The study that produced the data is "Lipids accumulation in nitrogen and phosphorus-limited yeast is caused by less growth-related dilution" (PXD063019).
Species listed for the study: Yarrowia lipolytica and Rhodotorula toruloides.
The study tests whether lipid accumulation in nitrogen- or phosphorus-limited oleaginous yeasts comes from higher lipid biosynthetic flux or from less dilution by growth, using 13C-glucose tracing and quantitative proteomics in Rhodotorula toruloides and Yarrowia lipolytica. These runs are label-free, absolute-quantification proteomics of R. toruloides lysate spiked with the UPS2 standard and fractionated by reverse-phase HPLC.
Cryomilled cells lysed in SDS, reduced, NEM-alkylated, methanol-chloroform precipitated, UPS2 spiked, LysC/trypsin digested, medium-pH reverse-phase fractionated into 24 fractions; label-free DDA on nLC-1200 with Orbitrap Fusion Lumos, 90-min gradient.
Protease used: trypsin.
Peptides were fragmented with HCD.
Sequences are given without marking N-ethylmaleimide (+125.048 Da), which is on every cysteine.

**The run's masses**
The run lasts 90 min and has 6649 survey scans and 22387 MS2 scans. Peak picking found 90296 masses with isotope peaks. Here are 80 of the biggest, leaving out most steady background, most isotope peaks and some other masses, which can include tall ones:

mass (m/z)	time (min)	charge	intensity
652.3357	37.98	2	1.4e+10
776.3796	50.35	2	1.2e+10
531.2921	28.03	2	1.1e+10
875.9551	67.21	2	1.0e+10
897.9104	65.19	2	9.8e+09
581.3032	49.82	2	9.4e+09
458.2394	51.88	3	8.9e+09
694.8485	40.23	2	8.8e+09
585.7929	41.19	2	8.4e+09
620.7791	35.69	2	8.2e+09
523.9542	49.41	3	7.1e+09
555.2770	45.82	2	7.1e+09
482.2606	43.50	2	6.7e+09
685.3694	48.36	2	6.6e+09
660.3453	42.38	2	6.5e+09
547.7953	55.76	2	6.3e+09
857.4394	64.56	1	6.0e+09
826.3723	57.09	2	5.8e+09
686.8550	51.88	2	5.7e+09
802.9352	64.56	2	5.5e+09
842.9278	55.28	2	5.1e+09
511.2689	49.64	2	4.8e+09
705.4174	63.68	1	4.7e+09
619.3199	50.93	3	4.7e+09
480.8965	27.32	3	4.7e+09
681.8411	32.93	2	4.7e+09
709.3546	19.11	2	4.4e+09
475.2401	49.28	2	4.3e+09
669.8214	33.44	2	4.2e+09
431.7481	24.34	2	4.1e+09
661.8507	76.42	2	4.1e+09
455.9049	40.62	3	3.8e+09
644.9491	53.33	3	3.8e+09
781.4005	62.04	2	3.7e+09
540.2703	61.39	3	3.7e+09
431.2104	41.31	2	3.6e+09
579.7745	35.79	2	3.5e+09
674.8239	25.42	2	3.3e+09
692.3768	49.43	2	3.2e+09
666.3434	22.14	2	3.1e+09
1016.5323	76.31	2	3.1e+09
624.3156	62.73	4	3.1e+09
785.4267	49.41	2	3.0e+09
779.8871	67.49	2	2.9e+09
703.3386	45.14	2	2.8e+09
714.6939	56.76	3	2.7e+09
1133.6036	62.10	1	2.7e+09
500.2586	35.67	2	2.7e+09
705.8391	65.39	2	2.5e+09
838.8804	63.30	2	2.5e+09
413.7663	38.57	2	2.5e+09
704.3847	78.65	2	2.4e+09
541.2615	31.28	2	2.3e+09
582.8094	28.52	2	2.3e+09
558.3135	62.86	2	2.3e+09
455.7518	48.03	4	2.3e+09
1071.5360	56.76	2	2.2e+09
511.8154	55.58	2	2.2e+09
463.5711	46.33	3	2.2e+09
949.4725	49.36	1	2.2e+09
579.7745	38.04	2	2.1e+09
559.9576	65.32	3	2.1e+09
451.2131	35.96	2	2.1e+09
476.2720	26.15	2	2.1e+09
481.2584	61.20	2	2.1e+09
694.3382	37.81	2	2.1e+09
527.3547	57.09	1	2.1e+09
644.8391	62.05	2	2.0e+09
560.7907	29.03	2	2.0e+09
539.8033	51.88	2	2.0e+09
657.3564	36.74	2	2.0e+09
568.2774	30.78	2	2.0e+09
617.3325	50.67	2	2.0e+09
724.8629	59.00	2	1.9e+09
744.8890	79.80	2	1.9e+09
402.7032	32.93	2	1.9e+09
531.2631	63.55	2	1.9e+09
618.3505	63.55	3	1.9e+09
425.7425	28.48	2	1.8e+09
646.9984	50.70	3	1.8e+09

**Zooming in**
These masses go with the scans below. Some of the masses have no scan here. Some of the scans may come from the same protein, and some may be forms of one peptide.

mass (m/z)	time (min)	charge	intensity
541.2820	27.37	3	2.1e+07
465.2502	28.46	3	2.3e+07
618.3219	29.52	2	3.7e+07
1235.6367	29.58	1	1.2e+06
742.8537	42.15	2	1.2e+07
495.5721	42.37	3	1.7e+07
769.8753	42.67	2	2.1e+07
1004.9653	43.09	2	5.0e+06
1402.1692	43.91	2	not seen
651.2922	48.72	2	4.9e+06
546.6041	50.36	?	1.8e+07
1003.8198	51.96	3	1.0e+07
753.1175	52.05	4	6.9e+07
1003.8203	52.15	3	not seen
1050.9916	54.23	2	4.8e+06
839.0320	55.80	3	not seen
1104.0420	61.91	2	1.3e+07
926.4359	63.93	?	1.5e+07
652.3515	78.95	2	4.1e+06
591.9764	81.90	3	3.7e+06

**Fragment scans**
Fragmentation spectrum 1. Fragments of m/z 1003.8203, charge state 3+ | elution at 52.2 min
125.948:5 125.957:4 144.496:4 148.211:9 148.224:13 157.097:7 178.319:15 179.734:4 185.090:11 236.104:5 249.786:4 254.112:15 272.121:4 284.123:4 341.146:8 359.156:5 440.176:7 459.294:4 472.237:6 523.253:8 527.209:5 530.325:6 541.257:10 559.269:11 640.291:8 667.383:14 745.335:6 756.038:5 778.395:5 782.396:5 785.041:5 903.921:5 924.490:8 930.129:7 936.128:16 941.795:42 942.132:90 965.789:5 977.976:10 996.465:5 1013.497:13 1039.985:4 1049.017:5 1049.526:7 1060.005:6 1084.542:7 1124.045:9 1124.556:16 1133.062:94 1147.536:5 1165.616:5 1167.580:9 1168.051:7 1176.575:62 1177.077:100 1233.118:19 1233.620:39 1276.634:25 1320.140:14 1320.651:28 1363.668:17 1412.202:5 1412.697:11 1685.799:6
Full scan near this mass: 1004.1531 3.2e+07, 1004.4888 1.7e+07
Peak labels: 459.294 (y4); 530.325 (y5 +A); 667.383 (y6 +H); 924.490 (y9 +AAD); 1165.616 (y11 +QI); 977.976 (y19 2+); 1013.497 (y20 2+ +A); 1049.017 (y21 2+ +A); 1084.542 (y22 2+ +A); 1133.062 (y23 2+ +P); 1176.575 (y24 2+ +S); 1233.118 (y25 2+ +L); 1276.634 (y26 2+ +S); 1320.140 (y27 2+ +S); 1363.668 (y28 2+ +S); 1412.202 (y29 2+ +P); 941.795 (y29 3+); 284.123 (b3 +DAP); 745.335 (b8); 1124.045 (y23-H2O 2+); 1124.556 (y23-NH3 2+); 1167.580 (y24-H2O 2+); 1168.051 (y24-NH3 2+); 440.176 (b5-H2O); 527.209 (b6-H2O); 640.291 (b7-H2O); 157.097 (int PS-CO); 185.090 (int PS); 254.112 (int PSS-H2O); 272.121 (int PSS); 359.156 (int PSSS); 472.237 (int PSSSL); 559.269 (int PSSSLS); 942.132 (y29 3+ M+1); 1049.526 (y21 2+ M+1); 1177.077 (y24 2+ M+1); 1233.620 (y25 2+ M+1); 1320.651 (y27 2+ M+1); 1412.697 (y29 2+ M+1)
Possible identities:
1. DAPSSSLSPAAASSASDRDAQIAADHALAQK 99%
From: Actin cytoskeleton-regulatory complex protein SLA1 (FGENESH: predicted gene_2.249, A0A0K3C6B2)

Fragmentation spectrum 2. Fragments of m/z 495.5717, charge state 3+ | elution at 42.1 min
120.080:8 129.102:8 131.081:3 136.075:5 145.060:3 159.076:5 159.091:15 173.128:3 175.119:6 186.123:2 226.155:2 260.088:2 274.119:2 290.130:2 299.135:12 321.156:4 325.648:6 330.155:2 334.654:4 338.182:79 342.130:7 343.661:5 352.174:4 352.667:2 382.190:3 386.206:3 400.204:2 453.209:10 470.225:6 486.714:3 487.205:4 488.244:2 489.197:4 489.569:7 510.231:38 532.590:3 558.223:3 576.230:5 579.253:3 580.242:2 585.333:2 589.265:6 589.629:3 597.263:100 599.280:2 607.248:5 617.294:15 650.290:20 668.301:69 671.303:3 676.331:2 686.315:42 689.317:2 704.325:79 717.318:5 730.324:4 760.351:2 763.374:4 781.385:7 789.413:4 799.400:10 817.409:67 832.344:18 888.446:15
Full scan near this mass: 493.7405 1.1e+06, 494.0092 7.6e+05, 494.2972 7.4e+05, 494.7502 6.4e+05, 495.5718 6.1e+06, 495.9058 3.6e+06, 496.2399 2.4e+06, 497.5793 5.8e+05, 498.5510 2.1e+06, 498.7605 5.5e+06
Peak labels: 175.119 (y1 +R); 338.182 (y2 +Y); 453.209 (y3 +D); 510.231 (y4 +G); 597.263 (y5 +S); 299.135 (y5 2+); 668.301 (y6 +A); 334.654 (y6 2+); 781.385 (y7 +L); 226.155 (b2 +KP); 470.225 (b4 +ED); 617.294 (b5 +F); 704.325 (b6 +S); 352.667 (b6 2+); 817.409 (b7 +L); 888.446 (b8 +A); 488.244 (b9 2+ +S); 321.156 (y2-NH3); 579.253 (y5-H2O); 580.242 (y5-NH3); 290.130 (y5-H2O 2+); 650.290 (y6-H2O); 325.648 (y6-H2O 2+); 763.374 (y7-H2O); 382.190 (y7-H2O 2+); 599.280 (b5-H2O); 686.315 (b6-H2O); 343.661 (b6-H2O 2+); 799.400 (b7-H2O); 400.204 (b7-H2O 2+); 676.331 (a6); 789.413 (a7); 489.569 (p-H2O 3+); 131.081 (int AS-CO); 145.060 (int SG); 159.076 (int AS); 260.088 (int SGD); 342.130 (int PED); 489.197 (int PEDF); 576.230 (int PEDFS); 689.317 (int PEDFSL); 120.080 (Imm-F); 136.075 (Imm-Y)
Possible identities:
1. KPEDFSLASGDYR 99%
From: RHTO0S08e07030g1_1 (RHTO0S_08e07030g, A0A061BAB2)

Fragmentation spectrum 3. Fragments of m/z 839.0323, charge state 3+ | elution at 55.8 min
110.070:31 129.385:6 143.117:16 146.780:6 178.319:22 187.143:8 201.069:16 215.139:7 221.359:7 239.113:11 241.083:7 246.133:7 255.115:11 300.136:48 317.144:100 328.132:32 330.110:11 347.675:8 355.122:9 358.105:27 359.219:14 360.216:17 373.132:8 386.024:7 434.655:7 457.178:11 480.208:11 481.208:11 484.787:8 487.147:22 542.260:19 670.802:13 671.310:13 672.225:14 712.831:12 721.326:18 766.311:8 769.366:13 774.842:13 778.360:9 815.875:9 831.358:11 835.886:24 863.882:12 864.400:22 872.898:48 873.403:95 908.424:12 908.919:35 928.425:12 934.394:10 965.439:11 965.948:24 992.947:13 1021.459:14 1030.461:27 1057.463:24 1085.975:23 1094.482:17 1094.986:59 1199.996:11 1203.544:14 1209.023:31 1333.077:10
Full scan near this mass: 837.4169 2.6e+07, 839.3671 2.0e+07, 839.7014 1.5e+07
Peak labels: 542.260 (y5); 831.358 (y8 +SAM); 1057.463 (y10 +PE); 774.842 (y14 2+); 872.898 (y16 2+ +PV); 908.424 (y17 2+ +A); 965.439 (y18 2+ +N); 1094.482 (y20 2+ +EE); 328.132 (b2 +VC); 457.178 (b3 +E); 778.360 (b13 2+); 815.875 (y15-NH3 2+); 863.882 (y16-H2O 2+); 864.400 (y16-NH3 2+); 1021.459 (y19-NH3 2+); 1085.975 (y20-NH3 2+); 1199.996 (y21-NH3 2+); 300.136 (a2); 487.147 (int CEE); 110.070 (Imm-H); 873.403 (y16 2+ M+1); 965.948 (y18 2+ M+1)
Possible identities:
1. VCEENAPVGDRYPESAMHTLDG 90%
From: RHTO0S08e07030g1_1 (RHTO0S_08e07030g, A0A061BAB2)

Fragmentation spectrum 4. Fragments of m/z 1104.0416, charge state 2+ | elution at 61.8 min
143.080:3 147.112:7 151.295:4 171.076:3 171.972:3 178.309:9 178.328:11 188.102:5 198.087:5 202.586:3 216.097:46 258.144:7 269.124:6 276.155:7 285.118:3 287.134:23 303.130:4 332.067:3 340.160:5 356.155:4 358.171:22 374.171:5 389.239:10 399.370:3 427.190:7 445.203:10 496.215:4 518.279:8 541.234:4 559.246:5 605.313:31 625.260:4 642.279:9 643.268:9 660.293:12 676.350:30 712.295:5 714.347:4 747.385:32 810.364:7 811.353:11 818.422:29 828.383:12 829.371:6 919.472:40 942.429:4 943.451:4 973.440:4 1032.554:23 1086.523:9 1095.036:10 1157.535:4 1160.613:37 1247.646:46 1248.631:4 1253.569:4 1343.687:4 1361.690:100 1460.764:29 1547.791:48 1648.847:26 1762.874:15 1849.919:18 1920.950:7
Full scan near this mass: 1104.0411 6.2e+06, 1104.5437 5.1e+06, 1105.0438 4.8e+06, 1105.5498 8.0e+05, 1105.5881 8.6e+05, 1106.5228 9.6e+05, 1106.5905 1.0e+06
Peak labels: 147.112 (y1 +K); 276.155 (y2 +E); 389.239 (y3 +L); 518.279 (y4 +E); 605.313 (y5 +S); 676.350 (y6 +A); 747.385 (y7 +A); 818.422 (y8 +A); 919.472 (y9 +T); 1032.554 (y10 +L); 1160.613 (y12 +GA); 1247.646 (y13 +S); 1361.690 (y14 +N); 1460.764 (y15 +V); 1547.791 (y16 +S); 1648.847 (y17 +T); 1762.874 (y18 +N); 1849.919 (y19 +S); 1920.950 (y20 +A); 216.097 (b2 +NT); 287.134 (b3 +A); 358.171 (b4 +A); 445.203 (b5 +S); 559.246 (b6 +N); 660.293 (b7 +T); 258.144 (y2-H2O); 1343.687 (y14-H2O); 198.087 (b2-H2O); 269.124 (b3-H2O); 340.160 (b4-H2O); 427.190 (b5-H2O); 541.234 (b6-H2O); 642.279 (b7-H2O); 643.268 (b7-NH3); 828.383 (b9-H2O); 829.371 (b9-NH3); 942.429 (b10-H2O); 188.102 (a2); 1095.036 (p-H2O 2+); 143.080 (int AA); 285.118 (int SNT-H2O); 303.130 (int SNT)
Possible identities:
1. NTAASNTSVNSGALTAAASELEK 99%
From: Actin cytoskeleton-regulatory complex protein SLA1 (FGENESH: predicted gene_2.249, A0A0K3C6B2)

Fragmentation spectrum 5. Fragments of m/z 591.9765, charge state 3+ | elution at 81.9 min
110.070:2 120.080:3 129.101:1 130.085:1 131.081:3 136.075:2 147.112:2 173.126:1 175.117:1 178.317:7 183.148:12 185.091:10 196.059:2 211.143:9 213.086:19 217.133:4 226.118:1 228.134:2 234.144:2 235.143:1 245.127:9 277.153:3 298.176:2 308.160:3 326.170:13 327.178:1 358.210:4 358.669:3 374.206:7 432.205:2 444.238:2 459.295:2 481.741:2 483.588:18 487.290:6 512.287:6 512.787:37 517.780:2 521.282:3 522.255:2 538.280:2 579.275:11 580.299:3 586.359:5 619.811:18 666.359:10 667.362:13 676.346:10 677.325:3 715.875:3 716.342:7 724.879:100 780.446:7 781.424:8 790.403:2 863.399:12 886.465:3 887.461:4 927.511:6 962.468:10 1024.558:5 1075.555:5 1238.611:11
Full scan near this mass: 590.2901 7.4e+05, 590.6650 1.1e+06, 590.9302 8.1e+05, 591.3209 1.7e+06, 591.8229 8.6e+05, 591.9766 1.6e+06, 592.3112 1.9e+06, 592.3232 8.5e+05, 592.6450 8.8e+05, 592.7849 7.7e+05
Peak labels: no assignments
Possible identities: none found

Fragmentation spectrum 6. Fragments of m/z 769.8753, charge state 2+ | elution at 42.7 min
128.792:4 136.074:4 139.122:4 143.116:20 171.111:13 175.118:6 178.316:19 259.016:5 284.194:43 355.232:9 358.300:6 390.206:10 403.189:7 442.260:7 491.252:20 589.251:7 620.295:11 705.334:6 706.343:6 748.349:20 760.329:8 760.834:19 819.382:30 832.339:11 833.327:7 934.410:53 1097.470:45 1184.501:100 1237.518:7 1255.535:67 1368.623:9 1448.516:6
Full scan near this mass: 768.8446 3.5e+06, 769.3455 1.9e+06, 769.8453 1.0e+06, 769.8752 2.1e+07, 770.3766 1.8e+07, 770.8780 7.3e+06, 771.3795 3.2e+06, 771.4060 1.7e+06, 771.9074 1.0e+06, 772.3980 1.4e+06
Peak labels: 175.118 (y1 +R); 390.206 (y3 +SQ); 491.252 (y4 +T); 620.295 (y5 +E); 748.349 (y6 +Q); 819.382 (y7 +A); 934.410 (y8 +D); 1097.470 (y9 +Y); 1184.501 (y10 +S); 1255.535 (y11 +A); 1368.623 (y12 +L); 171.111 (b2 +GI); 284.194 (b3 +L); 355.232 (b4 +A); 442.260 (b5 +S); 1237.518 (y11-H2O); 143.116 (a2); 136.074 (Imm-Y)
Possible identities:
1. GILASYDAQETSQR 99%
From: Alpha/Beta hydrolase fold (FGENESH: predicted gene_1.489, A0A0K3C726)

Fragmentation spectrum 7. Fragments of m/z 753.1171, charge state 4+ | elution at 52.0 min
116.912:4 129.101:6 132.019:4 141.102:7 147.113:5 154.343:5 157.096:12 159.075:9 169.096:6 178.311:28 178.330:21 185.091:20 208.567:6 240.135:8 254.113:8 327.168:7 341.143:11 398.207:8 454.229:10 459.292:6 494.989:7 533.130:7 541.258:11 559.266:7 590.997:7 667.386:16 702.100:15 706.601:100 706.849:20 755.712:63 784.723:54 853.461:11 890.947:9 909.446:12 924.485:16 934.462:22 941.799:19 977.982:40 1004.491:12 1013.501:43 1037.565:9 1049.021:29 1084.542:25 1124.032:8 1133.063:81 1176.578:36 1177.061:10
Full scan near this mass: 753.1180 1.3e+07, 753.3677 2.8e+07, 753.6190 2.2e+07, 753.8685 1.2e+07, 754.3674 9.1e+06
The same neutral mass as scan 1, at another charge and at about the same time. Recurring here: scan 1's y9, y19 2+, y20 2+, y21 2+, y22 2+, y23 2+, y24 2+ and y29 3+.
Peak labels: 147.113 (y1 +K); 459.292 (y4 +LAQ); 667.386 (y6 +HA); 853.461 (y8 +AD); 924.485 (y9 +A); 1037.565 (y10 +I); 890.947 (y17 2+); 934.462 (y18 2+ +S); 977.982 (y19 2+ +S); 1013.501 (y20 2+ +A); 1049.021 (y21 2+ +A); 1084.542 (y22 2+ +A); 1133.063 (y23 2+ +P); 755.712 (y23 3+); 1176.578 (y24 2+ +S); 784.723 (y24 3+); 909.446 (y28 3+); 941.799 (y29 3+ +P); 706.601 (y29 4+); 129.101 (y1-H2O); 454.229 (y9-NH3 2+); 1004.491 (y20-H2O 2+); 159.075 (a2); 141.102 (int AP-CO); 157.096 (int PS-CO); 169.096 (int AP); 185.091 (int PS); 240.135 (int PAA); 327.168 (int SPAA); 706.849 (y29 4+ M+1)
Possible identities:
1. DAPSSSLSPAAASSASDRDAQIAADHALAQK 99%
From: Actin cytoskeleton-regulatory complex protein SLA1 (FGENESH: predicted gene_2.249, A0A0K3C6B2)

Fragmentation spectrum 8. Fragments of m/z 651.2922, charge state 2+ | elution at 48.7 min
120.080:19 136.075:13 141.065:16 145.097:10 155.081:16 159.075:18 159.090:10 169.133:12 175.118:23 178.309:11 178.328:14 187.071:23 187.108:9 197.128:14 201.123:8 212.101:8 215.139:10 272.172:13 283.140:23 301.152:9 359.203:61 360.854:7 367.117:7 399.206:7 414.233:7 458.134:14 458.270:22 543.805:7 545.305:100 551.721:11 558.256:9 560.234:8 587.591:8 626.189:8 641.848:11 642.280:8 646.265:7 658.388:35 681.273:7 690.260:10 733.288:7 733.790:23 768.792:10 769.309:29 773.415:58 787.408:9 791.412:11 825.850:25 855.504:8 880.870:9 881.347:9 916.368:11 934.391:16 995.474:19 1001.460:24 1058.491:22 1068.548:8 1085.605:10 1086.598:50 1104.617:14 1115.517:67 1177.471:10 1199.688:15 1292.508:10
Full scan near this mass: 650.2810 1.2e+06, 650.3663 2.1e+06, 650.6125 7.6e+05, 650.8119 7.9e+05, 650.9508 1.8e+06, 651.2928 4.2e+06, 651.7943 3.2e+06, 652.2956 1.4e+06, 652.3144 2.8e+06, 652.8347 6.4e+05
Peak labels: 175.118 (y1 +R); 272.172 (y2 +P); 359.203 (y3 +S); 458.270 (y4 +V); 545.305 (y5 +S); 658.388 (y6 +L); 773.415 (y7 +D); 1001.460 (y8 +C); 1058.491 (y9 +G); 1115.517 (y10 +G); 558.256 (y10 2+); 187.071 (b2 +AD); 626.189 (b6-H2O); 159.075 (a2); 642.280 (p-H2O 2+); 187.108 (int SV); 201.123 (int LS); 458.134 (int DGGC)
Possible identities:
1. ADGGCDLSVSPR 99%
From: FAD dependent oxidoreductase (FGENESH: predicted gene_4.166, A0A0K3C9U0)

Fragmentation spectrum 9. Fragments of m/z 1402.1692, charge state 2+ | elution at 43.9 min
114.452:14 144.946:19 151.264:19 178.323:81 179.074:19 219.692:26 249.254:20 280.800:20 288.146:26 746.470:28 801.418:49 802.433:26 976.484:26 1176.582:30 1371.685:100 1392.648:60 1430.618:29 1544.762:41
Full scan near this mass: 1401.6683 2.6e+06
Peak labels: no assignments
Possible identities: none found

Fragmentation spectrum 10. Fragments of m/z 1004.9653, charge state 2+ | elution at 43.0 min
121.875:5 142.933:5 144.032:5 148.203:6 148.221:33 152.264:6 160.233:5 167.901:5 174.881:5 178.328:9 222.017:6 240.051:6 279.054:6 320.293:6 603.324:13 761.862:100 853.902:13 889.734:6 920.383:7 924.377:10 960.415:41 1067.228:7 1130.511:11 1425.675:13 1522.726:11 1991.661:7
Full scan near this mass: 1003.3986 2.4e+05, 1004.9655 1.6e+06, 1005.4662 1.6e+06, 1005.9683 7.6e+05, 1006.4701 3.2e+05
Peak labels: 603.324 (y5); 1130.511 (y10); 1425.675 (y13 +PPT); 1522.726 (y14 +P); 761.862 (y14 2+); 853.902 (y16 2+ +PS)
Possible identities:
1. SQSPSPPPTPDAEDPYAPR 90%
From: Dolichyl-phosphate-mannose--protein mannosyltransferase (RHTO0S_02e14356g, A0A061AIL4)

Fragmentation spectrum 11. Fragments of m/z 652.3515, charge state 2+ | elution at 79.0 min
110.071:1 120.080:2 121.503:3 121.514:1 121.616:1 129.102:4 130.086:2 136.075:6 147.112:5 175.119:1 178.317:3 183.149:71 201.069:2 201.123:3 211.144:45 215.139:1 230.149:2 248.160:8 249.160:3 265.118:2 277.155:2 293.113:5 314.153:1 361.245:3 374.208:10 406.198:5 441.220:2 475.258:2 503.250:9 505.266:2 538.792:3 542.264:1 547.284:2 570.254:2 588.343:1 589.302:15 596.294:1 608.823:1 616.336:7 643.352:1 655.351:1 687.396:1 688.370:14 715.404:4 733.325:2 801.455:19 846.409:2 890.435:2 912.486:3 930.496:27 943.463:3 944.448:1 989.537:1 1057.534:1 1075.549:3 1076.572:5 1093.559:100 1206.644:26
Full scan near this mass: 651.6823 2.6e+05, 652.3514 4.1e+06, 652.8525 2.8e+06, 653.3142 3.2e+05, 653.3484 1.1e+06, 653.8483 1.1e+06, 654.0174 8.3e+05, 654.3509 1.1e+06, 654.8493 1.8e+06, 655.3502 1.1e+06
Peak labels: 147.112 (y1 +K); 248.160 (y2 +T); 361.245 (y3 +I); 589.302 (y4 +C); 688.370 (y5 +V); 801.455 (y6 +L); 930.496 (y7 +E); 1093.559 (y8 +Y); 547.284 (y8 2+); 1206.644 (y9 +L); 211.144 (b2 +PL); 374.208 (b3 +Y); 503.250 (b4 +E); 616.336 (b5 +L); 715.404 (b6 +V); 943.463 (b7 +C); 129.102 (y1-H2O); 130.086 (y1-NH3); 230.149 (y2-H2O); 912.486 (y7-H2O); 1075.549 (y8-H2O); 183.149 (a2); 475.258 (a4); 588.343 (a5); 643.352 (p-H2O 2+); 215.139 (int IT); 249.160 (int LY-CO); 265.118 (int YE-CO); 277.155 (int LY); 293.113 (int YE); 406.198 (int LYE); 441.220 (int LVC); 505.266 (int YELV); 542.264 (int VCIT); 136.075 (Imm-Y)
Possible identities:
1. PLYELVCITK 99%
From: BY PROTMAP: gi|472587467|gb|EMS24963.1| 37S ribosomal protein mrp17 [Rhodosporidium toruloides NP11] gi|647398516|emb|CDR42532.1| RHTO0S07e00584g1_1 [Rhodosporidium toruloides] (FGENESH: predicted gene_12.22, A0A0K3CS46)

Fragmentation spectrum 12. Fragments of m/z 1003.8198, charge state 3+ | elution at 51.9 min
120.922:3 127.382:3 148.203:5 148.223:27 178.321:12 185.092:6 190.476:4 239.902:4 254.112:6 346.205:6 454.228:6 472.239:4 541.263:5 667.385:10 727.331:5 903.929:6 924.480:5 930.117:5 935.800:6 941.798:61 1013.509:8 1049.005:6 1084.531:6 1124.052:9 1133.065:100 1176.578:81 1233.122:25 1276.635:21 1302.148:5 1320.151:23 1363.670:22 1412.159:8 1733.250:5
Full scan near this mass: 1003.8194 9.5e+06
The same precursor as scan 1 and at about the same time. Recurring here: that scan's y22 2+, y23 2+, y24 2+, y25 2+, y26 2+, y27 2+, y28 2+ and y29 3+.
Peak labels: 346.205 (y3 +AQK); 667.385 (y6 +HAL); 924.480 (y9 +AAD); 1013.509 (y20 2+); 1049.005 (y21 2+ +A); 1084.531 (y22 2+ +A); 1133.065 (y23 2+ +P); 1176.578 (y24 2+ +S); 1233.122 (y25 2+ +L); 1276.635 (y26 2+ +S); 1320.151 (y27 2+ +S); 1363.670 (y28 2+ +S); 941.798 (y29 3+ +P); 454.228 (y9-NH3 2+); 1124.052 (y23-H2O 2+); 727.331 (b8-H2O); 185.092 (int PS); 472.239 (int PSSSL)
Possible identities:
1. DAPSSSLSPAAASSASDRDAQIAADHALAQK 90%
From: Actin cytoskeleton-regulatory complex protein SLA1 (FGENESH: predicted gene_2.249, A0A0K3C6B2)

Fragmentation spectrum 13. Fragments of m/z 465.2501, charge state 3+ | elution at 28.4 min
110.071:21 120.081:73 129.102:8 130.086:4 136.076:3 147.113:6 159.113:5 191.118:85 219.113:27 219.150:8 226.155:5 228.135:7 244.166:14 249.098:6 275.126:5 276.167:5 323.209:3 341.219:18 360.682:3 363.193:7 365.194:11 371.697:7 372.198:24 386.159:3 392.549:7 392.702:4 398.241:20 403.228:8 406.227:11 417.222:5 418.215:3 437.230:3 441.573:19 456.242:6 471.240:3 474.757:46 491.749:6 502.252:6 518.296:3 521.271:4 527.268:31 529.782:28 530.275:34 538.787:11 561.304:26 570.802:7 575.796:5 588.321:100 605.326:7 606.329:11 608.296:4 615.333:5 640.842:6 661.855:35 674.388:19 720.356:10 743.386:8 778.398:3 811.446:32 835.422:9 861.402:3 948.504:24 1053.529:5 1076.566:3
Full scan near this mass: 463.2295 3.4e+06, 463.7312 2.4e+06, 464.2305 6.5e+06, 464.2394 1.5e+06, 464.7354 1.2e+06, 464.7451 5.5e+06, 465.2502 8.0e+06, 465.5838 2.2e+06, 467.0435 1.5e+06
Peak labels: 147.113 (y1 +K); 244.166 (y2 +P); 341.219 (y3 +P); 398.241 (y4 +G); 561.304 (y5 +Y); 674.388 (y6 +L); 811.446 (y7 +H); 406.227 (y7 2+); 948.504 (y8 +H); 474.757 (y8 2+); 1076.566 (y9 +Q); 538.787 (y9 2+); 588.321 (y10 2+ +V); 392.549 (y10 3+); 661.855 (y11 2+ +F); 441.573 (y11 3+); 219.113 (b2 +AF); 720.356 (b6); 360.682 (b6 2+); 417.222 (b7 2+ +L); 1053.529 (b9 +YG); 527.268 (b9 2+); 575.796 (b10 2+ +P); 129.102 (y1-H2O); 130.086 (y1-NH3); 226.155 (y2-H2O); 323.209 (y3-H2O); 530.275 (y9-NH3 2+); 191.118 (a2); 228.135 (int VQ); 275.126 (int HH); 365.194 (int VQH); 502.252 (int VQHH); 110.071 (Imm-H); 120.081 (Imm-F); 136.076 (Imm-Y)
Possible identities:
1. AFVQHHLYGPPK 99%
From: Alpha/Beta hydrolase fold (FGENESH: predicted gene_1.489, A0A0K3C726)

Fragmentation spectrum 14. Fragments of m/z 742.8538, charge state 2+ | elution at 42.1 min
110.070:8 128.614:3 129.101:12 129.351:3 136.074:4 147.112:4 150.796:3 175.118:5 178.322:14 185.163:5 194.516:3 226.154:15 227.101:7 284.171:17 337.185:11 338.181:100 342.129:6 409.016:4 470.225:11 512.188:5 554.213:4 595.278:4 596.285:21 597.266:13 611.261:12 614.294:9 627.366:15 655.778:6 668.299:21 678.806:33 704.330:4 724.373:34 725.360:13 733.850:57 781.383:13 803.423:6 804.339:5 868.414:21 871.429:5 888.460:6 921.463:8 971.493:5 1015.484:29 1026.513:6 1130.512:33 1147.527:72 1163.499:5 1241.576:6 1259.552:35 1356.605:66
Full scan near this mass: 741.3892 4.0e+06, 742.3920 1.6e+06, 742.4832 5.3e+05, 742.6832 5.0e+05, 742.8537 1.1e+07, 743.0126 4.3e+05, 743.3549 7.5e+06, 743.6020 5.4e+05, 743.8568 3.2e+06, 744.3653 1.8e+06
Same neutral mass as scan 2, at another charge and at about the same time. The peaks in common include scan 2's b2, b4, b6, y1, y2, y5, y6 and y7.
Peak labels: 175.118 (y1 +R); 338.181 (y2 +Y); 597.266 (y5 +SGD); 668.299 (y6 +A); 781.383 (y7 +L); 868.414 (y8 +S); 1015.484 (y9 +F); 1130.512 (y10 +D); 1259.552 (y11 +E); 1356.605 (y12 +P); 678.806 (y12 2+); 226.154 (b2 +KP); 470.225 (b4 +ED); 704.330 (b6 +FS); 1147.527 (b11); 337.185 (b3-H2O); 733.850 (p-H2O 2+); 227.101 (int PE); 342.129 (int PED); 136.074 (Imm-Y)
Possible identities:
1. KPEDFSLASGDYR 99%
From: RHTO0S08e07030g1_1 (RHTO0S_08e07030g, A0A061BAB2)

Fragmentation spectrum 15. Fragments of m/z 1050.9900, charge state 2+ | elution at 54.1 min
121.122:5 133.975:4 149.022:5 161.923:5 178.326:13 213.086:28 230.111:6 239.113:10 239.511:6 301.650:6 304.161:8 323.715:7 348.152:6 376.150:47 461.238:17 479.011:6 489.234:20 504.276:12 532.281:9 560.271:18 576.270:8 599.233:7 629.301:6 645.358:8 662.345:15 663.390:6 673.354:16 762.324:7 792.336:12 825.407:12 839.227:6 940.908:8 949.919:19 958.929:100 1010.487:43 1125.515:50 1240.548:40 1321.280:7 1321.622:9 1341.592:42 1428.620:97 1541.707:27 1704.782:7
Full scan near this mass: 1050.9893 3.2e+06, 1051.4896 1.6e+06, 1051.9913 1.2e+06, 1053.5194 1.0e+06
Peak labels: 304.161 (y2 +ER); 504.276 (y4 +TV); 662.345 (y6 +SA); 825.407 (y7 +Y); 1010.487 (y9 +GQ); 1125.515 (y10 +N(deam)); 1240.548 (y11 +D); 1341.592 (y12 +T); 1428.620 (y13 +S); 1541.707 (y14 +L); 1704.782 (y15 +Y); 958.929 (y17 2+ +PD); 560.271 (b5); 673.354 (b6 +L); 949.919 (y17-H2O 2+); 645.358 (a6); 213.086 (int PD); 376.150 (int PDY); 489.234 (int PDYL); 576.270 (int PDYLS)
Possible identities:
1. LAPDYLSTDN(deam)GQYSATVER 99%
From: FAD dependent oxidoreductase (FGENESH: predicted gene_4.166, A0A0K3C9U0)

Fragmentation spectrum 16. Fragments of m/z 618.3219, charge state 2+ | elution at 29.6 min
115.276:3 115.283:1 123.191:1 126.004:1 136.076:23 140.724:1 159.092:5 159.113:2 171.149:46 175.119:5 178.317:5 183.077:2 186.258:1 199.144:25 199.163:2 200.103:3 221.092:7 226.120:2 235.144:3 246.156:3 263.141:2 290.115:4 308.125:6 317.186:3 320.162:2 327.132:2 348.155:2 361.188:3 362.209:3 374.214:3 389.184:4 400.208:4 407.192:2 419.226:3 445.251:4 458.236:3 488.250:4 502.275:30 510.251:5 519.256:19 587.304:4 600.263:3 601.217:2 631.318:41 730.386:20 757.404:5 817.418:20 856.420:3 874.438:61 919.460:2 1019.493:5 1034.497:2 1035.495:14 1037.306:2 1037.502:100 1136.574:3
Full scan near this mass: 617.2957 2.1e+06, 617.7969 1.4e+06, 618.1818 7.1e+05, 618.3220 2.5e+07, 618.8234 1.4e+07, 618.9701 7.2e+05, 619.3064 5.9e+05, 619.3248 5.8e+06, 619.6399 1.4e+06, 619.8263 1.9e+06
Peak labels: 175.119 (y1 +R); 246.156 (y2 +A); 374.214 (y3 +Q); 445.251 (y4 +A); 502.275 (y5 +G); 631.318 (y6 +E); 730.386 (y7 +V); 817.418 (y8 +S); 874.438 (y9 +G); 1037.502 (y10 +Y); 519.256 (y10 2+); 1136.574 (y11 +V); 199.144 (b2 +VV); 362.209 (b3 +Y); 419.226 (b4 +G); 400.208 (y8-H2O 2+); 856.420 (y9-H2O); 1019.493 (y10-H2O); 510.251 (y10-H2O 2+); 488.250 (b5-H2O); 171.149 (a2); 200.103 (int AQ); 221.092 (int YG); 235.144 (int VY-CO); 263.141 (int VY); 290.115 (int YGS-H2O); 308.125 (int YGS); 320.162 (int VYG); 407.192 (int VYGS); 136.076 (Imm-Y)
Possible identities:
1. VVYGSVEGAQAR 99%
From: FAD dependent oxidoreductase (FGENESH: predicted gene_4.166, A0A0K3C9U0)

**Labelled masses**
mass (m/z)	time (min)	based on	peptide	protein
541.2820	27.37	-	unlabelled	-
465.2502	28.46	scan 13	AFVQHHLYGPPK	Alpha/Beta hydrolase fold (A0A0K3C726)
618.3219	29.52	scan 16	VVYGSVEGAQAR	FAD dependent oxidoreductase (A0A0K3C9U0)
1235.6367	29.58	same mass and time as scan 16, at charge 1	VVYGSVEGAQAR	FAD dependent oxidoreductase (A0A0K3C9U0)
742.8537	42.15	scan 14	KPEDFSLASGDYR	RHTO0S08e07030g1_1 (A0A061BAB2)
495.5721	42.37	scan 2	KPEDFSLASGDYR	RHTO0S08e07030g1_1 (A0A061BAB2)
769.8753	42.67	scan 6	GILASYDAQETSQR	Alpha/Beta hydrolase fold (A0A0K3C726)
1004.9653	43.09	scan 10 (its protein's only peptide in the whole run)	SQSPSPPPTPDAEDPYAPR	Dolichyl-phosphate-mannose--protein mannosyltransferase (A0A061AIL4) (rests on one peptide)
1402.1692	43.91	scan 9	unlabelled	-
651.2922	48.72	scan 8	ADGGCDLSVSPR	FAD dependent oxidoreductase (A0A0K3C9U0)
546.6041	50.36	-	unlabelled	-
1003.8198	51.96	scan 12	DAPSSSLSPAAASSASDRDAQIAADHALAQK	Actin cytoskeleton-regulatory complex protein SLA1 (A0A0K3C6B2)
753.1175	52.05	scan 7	DAPSSSLSPAAASSASDRDAQIAADHALAQK	Actin cytoskeleton-regulatory complex protein SLA1 (A0A0K3C6B2)
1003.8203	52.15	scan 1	DAPSSSLSPAAASSASDRDAQIAADHALAQK	Actin cytoskeleton-regulatory complex protein SLA1 (A0A0K3C6B2)
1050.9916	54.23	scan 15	LAPDYLSTDN(deam)GQYSATVER	FAD dependent oxidoreductase (A0A0K3C9U0)
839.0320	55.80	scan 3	VCEENAPVGDRYPESAMHTLDG	RHTO0S08e07030g1_1 (A0A061BAB2)
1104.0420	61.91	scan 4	NTAASNTSVNSGALTAAASELEK	Actin cytoskeleton-regulatory complex protein SLA1 (A0A0K3C6B2)
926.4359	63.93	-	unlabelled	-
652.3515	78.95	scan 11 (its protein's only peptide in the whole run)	PLYELVCITK	BY PROTMAP: gi|472587467|gb|EMS24963.1| 37S ribosomal protein mrp17 [Rhodosporidium toruloides NP11] gi|647398516|emb|CDR42532.1| RHTO0S07e00584g1_1 [Rhodosporidium toruloides] (A0A0K3CS46) (rests on one peptide)
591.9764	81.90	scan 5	unlabelled	-

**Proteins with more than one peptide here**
- Scans 1, 4, 7 and 12: 2 peptides of Actin cytoskeleton-regulatory complex protein SLA1 (FGENESH: predicted gene_2.249, A0A0K3C6B2). These scans cover residues 777-807 and 837-859 of its 1270 residues.
- Scans 2, 3 and 14: 2 peptides of RHTO0S08e07030g1_1 (RHTO0S_08e07030g, A0A061BAB2). These scans cover residues 218-230 and 311-332 of its 332 residues.
- Scans 6 and 13: 2 peptides of Alpha/Beta hydrolase fold (FGENESH: predicted gene_1.489, A0A0K3C726). These scans cover residues 106-117 and 178-191 of its 774 residues.
- Scans 8, 15 and 16: 3 peptides of FAD dependent oxidoreductase (FGENESH: predicted gene_4.166, A0A0K3C9U0). These scans cover residues 168-191 and 314-332 of its 394 residues.